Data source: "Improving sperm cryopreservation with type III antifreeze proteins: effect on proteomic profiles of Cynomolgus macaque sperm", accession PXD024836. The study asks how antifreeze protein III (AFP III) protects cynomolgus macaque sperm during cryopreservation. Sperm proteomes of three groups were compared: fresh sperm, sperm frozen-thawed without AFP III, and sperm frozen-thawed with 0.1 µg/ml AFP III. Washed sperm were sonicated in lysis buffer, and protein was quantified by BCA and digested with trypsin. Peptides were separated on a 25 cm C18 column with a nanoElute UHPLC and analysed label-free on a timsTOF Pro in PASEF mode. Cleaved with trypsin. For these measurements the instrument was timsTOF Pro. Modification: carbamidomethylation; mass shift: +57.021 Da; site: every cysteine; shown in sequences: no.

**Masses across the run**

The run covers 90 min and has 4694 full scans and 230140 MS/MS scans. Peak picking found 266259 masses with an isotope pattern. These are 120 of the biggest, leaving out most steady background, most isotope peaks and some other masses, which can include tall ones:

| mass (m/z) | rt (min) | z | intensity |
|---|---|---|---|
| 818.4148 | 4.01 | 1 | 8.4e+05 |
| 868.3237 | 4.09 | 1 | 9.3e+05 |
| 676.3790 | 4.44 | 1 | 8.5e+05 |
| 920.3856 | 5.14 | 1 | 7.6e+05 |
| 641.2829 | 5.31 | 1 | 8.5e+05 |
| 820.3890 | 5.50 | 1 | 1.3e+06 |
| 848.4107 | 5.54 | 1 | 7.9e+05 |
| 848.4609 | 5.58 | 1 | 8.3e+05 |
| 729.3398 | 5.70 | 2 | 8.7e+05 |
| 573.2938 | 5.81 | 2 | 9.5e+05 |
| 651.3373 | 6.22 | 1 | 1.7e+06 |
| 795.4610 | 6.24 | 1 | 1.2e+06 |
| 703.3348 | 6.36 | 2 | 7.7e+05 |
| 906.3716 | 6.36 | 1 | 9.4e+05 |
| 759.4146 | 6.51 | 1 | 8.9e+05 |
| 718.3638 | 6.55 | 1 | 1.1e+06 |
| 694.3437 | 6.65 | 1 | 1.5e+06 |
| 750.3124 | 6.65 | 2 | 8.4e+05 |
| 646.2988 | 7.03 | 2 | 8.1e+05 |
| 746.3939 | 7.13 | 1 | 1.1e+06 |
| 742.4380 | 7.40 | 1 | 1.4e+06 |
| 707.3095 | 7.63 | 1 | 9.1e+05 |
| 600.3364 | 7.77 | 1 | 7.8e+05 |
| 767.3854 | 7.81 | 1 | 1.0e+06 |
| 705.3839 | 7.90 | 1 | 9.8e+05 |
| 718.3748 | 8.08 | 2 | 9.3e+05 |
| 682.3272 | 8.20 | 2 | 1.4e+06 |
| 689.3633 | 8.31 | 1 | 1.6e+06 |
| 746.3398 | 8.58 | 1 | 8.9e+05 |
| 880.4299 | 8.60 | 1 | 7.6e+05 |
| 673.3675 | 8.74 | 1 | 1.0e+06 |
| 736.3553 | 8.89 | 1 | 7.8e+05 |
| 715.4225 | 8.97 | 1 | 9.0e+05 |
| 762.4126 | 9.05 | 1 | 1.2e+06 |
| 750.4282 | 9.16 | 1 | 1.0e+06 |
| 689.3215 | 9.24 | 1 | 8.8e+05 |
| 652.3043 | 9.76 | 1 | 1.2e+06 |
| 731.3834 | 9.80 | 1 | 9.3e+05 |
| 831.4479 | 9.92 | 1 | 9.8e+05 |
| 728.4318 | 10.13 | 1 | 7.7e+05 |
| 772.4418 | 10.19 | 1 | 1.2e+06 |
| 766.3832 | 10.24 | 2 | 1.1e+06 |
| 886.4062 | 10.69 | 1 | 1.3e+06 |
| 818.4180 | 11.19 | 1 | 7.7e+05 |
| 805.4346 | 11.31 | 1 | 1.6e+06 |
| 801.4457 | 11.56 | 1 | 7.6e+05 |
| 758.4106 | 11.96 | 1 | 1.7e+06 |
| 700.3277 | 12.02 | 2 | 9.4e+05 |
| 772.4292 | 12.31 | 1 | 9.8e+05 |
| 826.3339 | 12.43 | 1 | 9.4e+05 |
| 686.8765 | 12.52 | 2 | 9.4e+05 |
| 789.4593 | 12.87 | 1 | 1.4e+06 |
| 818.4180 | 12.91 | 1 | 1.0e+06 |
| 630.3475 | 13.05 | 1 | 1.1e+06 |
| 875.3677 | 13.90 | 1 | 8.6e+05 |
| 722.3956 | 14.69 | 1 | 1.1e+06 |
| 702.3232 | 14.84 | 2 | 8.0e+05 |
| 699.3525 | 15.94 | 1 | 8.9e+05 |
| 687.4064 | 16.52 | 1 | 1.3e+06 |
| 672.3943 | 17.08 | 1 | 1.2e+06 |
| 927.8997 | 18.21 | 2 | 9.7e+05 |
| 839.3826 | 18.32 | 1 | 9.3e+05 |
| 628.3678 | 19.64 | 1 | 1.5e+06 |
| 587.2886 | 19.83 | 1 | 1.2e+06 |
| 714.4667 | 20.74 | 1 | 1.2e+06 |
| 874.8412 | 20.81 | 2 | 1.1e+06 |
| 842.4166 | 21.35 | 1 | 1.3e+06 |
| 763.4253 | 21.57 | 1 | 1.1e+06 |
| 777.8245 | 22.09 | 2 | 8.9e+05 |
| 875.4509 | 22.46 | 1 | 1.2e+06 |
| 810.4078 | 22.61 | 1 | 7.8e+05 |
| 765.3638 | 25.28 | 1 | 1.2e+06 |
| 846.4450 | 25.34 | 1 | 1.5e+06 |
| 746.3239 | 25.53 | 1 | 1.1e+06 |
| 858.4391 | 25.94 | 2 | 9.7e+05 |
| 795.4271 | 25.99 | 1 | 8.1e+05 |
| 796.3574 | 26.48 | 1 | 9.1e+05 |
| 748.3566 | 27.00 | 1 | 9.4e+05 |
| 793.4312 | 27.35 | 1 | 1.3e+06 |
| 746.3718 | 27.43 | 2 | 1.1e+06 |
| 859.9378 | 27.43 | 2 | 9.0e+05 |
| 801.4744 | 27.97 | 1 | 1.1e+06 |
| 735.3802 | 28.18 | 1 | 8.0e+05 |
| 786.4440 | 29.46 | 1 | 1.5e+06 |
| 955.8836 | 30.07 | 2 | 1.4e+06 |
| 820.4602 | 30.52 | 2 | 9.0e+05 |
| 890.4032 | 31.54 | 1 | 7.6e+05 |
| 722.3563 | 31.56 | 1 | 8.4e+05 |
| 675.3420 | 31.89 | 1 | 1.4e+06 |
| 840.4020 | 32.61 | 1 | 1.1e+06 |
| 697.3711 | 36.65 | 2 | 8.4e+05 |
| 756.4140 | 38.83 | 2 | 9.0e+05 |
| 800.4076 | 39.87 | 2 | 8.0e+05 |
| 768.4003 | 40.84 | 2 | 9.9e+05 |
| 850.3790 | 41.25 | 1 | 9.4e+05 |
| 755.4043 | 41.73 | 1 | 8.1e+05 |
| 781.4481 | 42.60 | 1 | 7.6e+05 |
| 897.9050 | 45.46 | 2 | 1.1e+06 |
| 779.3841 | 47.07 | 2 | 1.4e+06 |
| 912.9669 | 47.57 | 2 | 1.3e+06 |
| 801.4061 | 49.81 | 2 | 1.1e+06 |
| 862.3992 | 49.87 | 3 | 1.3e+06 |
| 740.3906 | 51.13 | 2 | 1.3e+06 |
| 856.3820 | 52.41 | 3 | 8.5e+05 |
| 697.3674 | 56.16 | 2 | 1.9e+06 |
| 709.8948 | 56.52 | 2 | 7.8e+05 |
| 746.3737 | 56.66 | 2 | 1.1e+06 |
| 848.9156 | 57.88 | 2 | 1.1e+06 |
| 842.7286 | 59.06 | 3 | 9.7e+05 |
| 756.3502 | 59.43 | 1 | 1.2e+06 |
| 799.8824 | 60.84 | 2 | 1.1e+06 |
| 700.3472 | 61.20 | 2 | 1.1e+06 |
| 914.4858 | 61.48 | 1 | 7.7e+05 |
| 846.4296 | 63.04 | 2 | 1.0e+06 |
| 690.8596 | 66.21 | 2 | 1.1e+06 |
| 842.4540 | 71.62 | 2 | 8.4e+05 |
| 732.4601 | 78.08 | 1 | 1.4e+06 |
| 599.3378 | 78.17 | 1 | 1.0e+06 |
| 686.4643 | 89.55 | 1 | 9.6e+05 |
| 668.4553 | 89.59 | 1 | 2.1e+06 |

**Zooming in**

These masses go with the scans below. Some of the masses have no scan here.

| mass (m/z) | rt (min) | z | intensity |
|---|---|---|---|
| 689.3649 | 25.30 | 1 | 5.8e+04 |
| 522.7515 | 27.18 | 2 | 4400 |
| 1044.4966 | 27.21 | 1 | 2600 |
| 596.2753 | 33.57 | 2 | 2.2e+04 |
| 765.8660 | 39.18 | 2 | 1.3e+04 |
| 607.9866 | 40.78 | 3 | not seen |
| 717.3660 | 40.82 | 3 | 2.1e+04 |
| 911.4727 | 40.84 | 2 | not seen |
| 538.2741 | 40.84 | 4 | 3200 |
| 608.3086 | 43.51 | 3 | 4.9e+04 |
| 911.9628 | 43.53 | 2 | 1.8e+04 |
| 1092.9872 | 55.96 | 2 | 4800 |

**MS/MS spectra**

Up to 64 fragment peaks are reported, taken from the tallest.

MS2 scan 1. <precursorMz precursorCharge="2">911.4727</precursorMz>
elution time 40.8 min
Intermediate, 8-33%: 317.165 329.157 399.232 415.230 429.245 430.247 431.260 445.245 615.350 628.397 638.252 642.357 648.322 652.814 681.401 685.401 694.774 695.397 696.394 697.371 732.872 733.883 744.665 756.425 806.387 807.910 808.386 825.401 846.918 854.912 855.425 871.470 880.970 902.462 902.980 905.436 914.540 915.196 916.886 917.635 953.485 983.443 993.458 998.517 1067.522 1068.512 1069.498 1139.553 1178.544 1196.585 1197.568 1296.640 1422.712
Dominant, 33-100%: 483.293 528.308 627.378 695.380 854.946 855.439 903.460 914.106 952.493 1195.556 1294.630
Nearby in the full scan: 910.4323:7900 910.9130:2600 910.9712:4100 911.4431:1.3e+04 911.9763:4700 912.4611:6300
Suggested sequence: IPFAVVGADQEHLVNGR
Estimated probability: 99%
Fragment assignments: [(329.157, "y3-NH3"), (415.230, "internal PFAV"), (429.245, "b4"), (445.245, "y4"), (528.308, "b5"), (627.378, "b6"), (695.397, "y6"), (697.371, "y13^2+"), (732.872, "y14^2+"), (854.946, "y16^2+"), (902.462, "parent-H2O^2+"), (902.980, "parent-NH3^2+"), (952.493, "y8"), (998.517, "b10"), (1067.522, "y9"), (1178.544, "y11-NH3"), (1195.556, "y11"), (1294.630, "y12")]

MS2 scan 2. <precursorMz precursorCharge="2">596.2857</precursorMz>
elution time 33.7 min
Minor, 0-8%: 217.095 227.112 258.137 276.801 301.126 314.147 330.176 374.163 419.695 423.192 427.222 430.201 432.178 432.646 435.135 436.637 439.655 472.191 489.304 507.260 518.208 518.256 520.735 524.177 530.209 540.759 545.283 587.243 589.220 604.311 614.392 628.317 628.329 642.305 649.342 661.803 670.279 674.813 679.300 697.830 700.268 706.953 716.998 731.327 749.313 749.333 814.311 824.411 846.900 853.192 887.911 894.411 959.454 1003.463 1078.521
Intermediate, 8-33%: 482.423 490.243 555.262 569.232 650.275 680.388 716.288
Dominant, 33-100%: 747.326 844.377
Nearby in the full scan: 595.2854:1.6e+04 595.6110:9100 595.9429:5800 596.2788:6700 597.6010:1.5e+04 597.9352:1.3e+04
Suggested sequence: FSLPPCVDEK
Estimated probability: 65%
Fragment assignments: [(217.095, "b2-H2O"), (330.176, "b3-H2O"), (374.163, "y3-NH3"), (490.243, "y4"), (650.275, "y5"), (747.326, "y6"), (844.377, "y7")]

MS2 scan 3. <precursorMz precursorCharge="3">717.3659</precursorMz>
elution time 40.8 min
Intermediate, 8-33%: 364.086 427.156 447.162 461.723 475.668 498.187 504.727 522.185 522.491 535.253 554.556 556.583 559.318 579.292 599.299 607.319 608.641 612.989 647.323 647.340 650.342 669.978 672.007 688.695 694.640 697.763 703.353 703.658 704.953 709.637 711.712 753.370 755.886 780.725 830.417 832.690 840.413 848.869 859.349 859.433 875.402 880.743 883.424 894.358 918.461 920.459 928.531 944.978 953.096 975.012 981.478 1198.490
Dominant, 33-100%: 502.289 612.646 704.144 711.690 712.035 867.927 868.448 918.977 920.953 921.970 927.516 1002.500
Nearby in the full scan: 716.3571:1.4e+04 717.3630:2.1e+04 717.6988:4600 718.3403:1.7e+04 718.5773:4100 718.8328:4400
Suggested sequence: SNLTHSLSLPWRPSTYYK
Estimated probability: 65%
Fragment assignments: [(535.253, "b5-H2O"), (599.299, "y9^2+"), (612.646, "y15^3+"), (647.340, "y10-NH3^2+"), (650.342, "y16^3+"), (711.690, "parent-NH3^3+"), (753.370, "b7"), (755.886, "y12^2+"), (830.417, "b15-H2O^2+"), (840.413, "b8"), (859.433, "y14-NH3^2+"), (867.927, "y14^2+"), (918.461, "y15^2+"), (920.953, "b16^2+"), (975.012, "y16^2+"), (1002.500, "b17^2+")]

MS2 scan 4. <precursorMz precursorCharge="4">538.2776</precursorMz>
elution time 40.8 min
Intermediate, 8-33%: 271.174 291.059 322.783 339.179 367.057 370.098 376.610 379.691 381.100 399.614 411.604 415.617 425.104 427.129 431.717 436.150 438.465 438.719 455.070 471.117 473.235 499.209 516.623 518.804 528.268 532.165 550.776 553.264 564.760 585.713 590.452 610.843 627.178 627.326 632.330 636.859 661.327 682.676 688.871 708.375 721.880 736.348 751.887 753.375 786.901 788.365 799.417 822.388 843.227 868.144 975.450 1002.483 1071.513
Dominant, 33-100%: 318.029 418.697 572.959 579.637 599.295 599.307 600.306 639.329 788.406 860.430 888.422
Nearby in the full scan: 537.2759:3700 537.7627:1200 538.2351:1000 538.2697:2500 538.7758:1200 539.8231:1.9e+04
Suggested sequence: SNLTHSLSLPWRPSTYYK
Estimated probability: 40%
Fragment assignments: [(379.691, "y6^2+"), (473.235, "y3"), (550.776, "y8^2+"), (553.264, "b5"), (599.307, "y9^2+"), (661.327, "y5"), (736.348, "b7-NH3"), (753.375, "b7"), (799.417, "y13^2+"), (1002.483, "b17^2+")]

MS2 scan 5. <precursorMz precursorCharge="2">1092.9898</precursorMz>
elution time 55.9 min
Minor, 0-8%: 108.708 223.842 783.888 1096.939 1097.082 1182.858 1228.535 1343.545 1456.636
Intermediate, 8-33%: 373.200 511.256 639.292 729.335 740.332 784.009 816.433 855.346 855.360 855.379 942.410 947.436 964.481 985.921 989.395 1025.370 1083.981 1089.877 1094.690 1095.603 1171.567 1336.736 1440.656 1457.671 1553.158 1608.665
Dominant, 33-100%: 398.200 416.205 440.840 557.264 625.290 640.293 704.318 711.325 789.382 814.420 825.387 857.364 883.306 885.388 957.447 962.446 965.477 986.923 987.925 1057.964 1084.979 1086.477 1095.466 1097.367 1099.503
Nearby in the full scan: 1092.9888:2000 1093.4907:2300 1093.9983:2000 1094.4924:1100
Suggested sequence: TLSNPSELDELMSEEAYEK
Estimated probability: 99%
Fragment assignments: [(398.200, "b4-H2O"), (416.205, "b4"), (639.292, "y5"), (711.325, "b7-H2O"), (729.335, "b7"), (825.387, "b8-NH3"), (855.379, "y7"), (885.388, "y15^2+"), (942.410, "y16^2+"), (957.447, "b9"), (985.921, "y17^2+"), (1083.981, "parent-H2O^2+"), (1086.477, "b10"), (1099.503, "y9"), (1228.535, "y10"), (1343.545, "y11"), (1456.636, "y12")]

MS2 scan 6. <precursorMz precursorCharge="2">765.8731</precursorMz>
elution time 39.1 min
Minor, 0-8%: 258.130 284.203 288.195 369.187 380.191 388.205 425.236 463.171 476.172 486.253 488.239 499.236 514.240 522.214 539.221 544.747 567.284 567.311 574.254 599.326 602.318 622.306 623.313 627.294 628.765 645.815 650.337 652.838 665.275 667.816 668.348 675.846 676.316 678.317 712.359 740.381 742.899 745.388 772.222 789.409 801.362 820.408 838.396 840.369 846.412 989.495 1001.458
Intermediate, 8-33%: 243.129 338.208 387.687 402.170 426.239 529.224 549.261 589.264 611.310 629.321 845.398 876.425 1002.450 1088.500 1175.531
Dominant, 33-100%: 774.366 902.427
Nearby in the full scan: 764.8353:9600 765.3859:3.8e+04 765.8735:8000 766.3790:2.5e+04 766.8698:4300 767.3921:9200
Suggested sequence: ELISWGAPGAADSTR
Estimated probability: 99%
Fragment assignments: [(243.129, "b2"), (338.208, "b3-H2O"), (387.687, "y8^2+"), (402.170, "internal SWGA"), (425.236, "b4-H2O"), (544.747, "y11^2+"), (549.261, "y5"), (611.310, "b5-H2O"), (629.321, "b5"), (774.366, "y8"), (845.398, "y9"), (902.427, "y10"), (1088.500, "y11"), (1175.531, "y12")]

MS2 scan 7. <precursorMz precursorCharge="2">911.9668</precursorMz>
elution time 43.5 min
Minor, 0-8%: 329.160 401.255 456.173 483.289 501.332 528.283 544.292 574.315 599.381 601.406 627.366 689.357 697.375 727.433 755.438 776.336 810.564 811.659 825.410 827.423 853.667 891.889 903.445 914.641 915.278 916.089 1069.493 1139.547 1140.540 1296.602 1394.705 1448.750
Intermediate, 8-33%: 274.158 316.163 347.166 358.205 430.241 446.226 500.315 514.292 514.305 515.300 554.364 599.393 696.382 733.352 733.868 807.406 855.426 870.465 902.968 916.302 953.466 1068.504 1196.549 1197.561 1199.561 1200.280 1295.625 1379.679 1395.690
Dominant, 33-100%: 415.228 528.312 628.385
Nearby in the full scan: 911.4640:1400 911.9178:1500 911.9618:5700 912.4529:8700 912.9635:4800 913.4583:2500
Relative to scan 1, this peptide measures about 0.99 Da heavier. The peaks in common include that scan's b5. Moved by the same mass: that scan's y4 to 446.226, y6 to 696.382, y8 to 953.466, y9 to 1068.504, y11 to 1196.549.
Suggested sequence: IPFAVVGADQEHLVN(deam)GR
Estimated probability: 90%
Fragment assignments: [(316.163, "internal PFA"), (347.166, "y3"), (358.205, "b3"), (415.228, "internal PFAV"), (446.226, "y4"), (528.312, "b5"), (689.357, "b13^2+"), (696.382, "y6"), (755.438, "b8"), (807.406, "y7-H2O"), (825.410, "y7"), (855.426, "y16^2+"), (870.465, "b9"), (902.968, "parent-H2O^2+"), (903.445, "parent-NH3^2+"), (953.466, "y8"), (1068.504, "y9"), (1139.547, "y10"), (1196.549, "y11"), (1295.625, "y12"), (1394.705, "y13")]

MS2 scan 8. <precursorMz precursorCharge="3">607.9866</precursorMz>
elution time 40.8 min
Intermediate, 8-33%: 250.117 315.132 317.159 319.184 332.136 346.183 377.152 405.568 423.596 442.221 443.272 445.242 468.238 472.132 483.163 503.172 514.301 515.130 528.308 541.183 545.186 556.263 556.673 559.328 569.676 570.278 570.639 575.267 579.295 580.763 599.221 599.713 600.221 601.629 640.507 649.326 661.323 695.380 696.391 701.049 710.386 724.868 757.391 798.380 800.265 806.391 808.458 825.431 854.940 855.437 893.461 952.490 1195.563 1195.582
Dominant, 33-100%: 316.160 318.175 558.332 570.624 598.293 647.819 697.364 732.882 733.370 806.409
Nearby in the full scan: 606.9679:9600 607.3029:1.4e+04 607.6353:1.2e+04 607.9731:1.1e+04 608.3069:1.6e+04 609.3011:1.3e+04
Same neutral mass as scan 1, at another charge and at about the same time. Shared peaks include scan 1's b5, y8, y11, y13^2+, y14^2+ and y16^2+.
Suggested sequence: IPFAVVGADQEHLVNGR
Estimated probability: 99%
Fragment assignments: [(315.132, "internal ADQ"), (346.183, "y3"), (468.238, "y8-NH3^2+"), (514.301, "internal PFAVV"), (528.308, "b5"), (558.332, "y5"), (598.293, "y11^2+"), (647.819, "y12^2+"), (697.364, "y13^2+"), (732.882, "y14^2+"), (806.409, "y15^2+"), (854.940, "y16^2+"), (855.437, "y16^2+ isotope"), (952.490, "y8"), (1195.582, "y11")]

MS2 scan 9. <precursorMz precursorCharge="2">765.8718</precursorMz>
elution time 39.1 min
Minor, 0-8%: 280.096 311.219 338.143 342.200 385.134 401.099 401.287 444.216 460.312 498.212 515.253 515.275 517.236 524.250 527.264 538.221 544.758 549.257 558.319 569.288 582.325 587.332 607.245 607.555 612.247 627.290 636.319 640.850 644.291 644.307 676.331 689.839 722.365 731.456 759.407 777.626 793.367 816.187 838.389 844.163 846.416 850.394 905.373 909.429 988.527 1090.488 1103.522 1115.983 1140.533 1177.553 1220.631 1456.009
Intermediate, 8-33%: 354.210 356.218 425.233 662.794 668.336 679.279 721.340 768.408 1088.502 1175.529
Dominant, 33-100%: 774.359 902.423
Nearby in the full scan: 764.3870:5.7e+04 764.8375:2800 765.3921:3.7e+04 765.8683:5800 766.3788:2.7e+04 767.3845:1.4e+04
Same precursor as scan 6 and at about the same time. The peaks in common include scan 6's y5, y8, y10, y11, y11^2+ and y12.
Suggested sequence: ELISWGAPGAADSTR
Estimated probability: 90%
Fragment assignments: [(356.218, "b3"), (425.233, "b4-H2O"), (544.758, "y11^2+"), (549.257, "y5"), (668.336, "b6-H2O"), (774.359, "y8"), (902.423, "y10"), (1088.502, "y11"), (1175.529, "y12")]

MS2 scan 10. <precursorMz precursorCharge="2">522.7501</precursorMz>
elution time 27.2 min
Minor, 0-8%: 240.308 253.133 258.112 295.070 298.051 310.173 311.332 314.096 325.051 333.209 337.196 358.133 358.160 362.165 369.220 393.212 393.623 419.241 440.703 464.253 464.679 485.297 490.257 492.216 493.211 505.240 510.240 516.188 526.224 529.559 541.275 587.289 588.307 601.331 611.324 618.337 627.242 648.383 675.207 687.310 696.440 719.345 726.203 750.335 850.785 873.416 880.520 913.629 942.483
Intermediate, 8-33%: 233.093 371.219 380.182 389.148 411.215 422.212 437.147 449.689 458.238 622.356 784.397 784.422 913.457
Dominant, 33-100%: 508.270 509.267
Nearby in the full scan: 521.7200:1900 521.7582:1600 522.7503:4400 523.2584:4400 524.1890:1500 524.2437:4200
Suggested sequence: MEYLPTYK
Estimated probability: 95%
Fragment assignments: [(233.093, "a2"), (310.173, "y2"), (393.212, "y3-H2O"), (490.257, "y4-H2O"), (508.270, "y4"), (784.422, "y6"), (913.457, "y7")]

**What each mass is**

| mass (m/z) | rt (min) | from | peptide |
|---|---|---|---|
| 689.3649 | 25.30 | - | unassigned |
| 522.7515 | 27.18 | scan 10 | MEYLPTYK |
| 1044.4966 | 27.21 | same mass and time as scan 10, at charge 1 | MEYLPTYK |
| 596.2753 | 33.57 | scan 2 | FSLPPCVDEK (uncertain) |
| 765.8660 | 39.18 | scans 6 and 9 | ELISWGAPGAADSTR |
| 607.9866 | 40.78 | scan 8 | IPFAVVGADQEHLVNGR |
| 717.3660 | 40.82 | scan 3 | SNLTHSLSLPWRPSTYYK (uncertain) |
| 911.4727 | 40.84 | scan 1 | IPFAVVGADQEHLVNGR |
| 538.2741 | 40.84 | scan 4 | SNLTHSLSLPWRPSTYYK (only a guess) |
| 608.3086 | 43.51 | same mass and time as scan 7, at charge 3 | IPFAVVGADQEHLVN(deam)GR |
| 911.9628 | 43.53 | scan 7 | IPFAVVGADQEHLVN(deam)GR |
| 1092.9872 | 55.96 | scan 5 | TLSNPSELDELMSEEAYEK |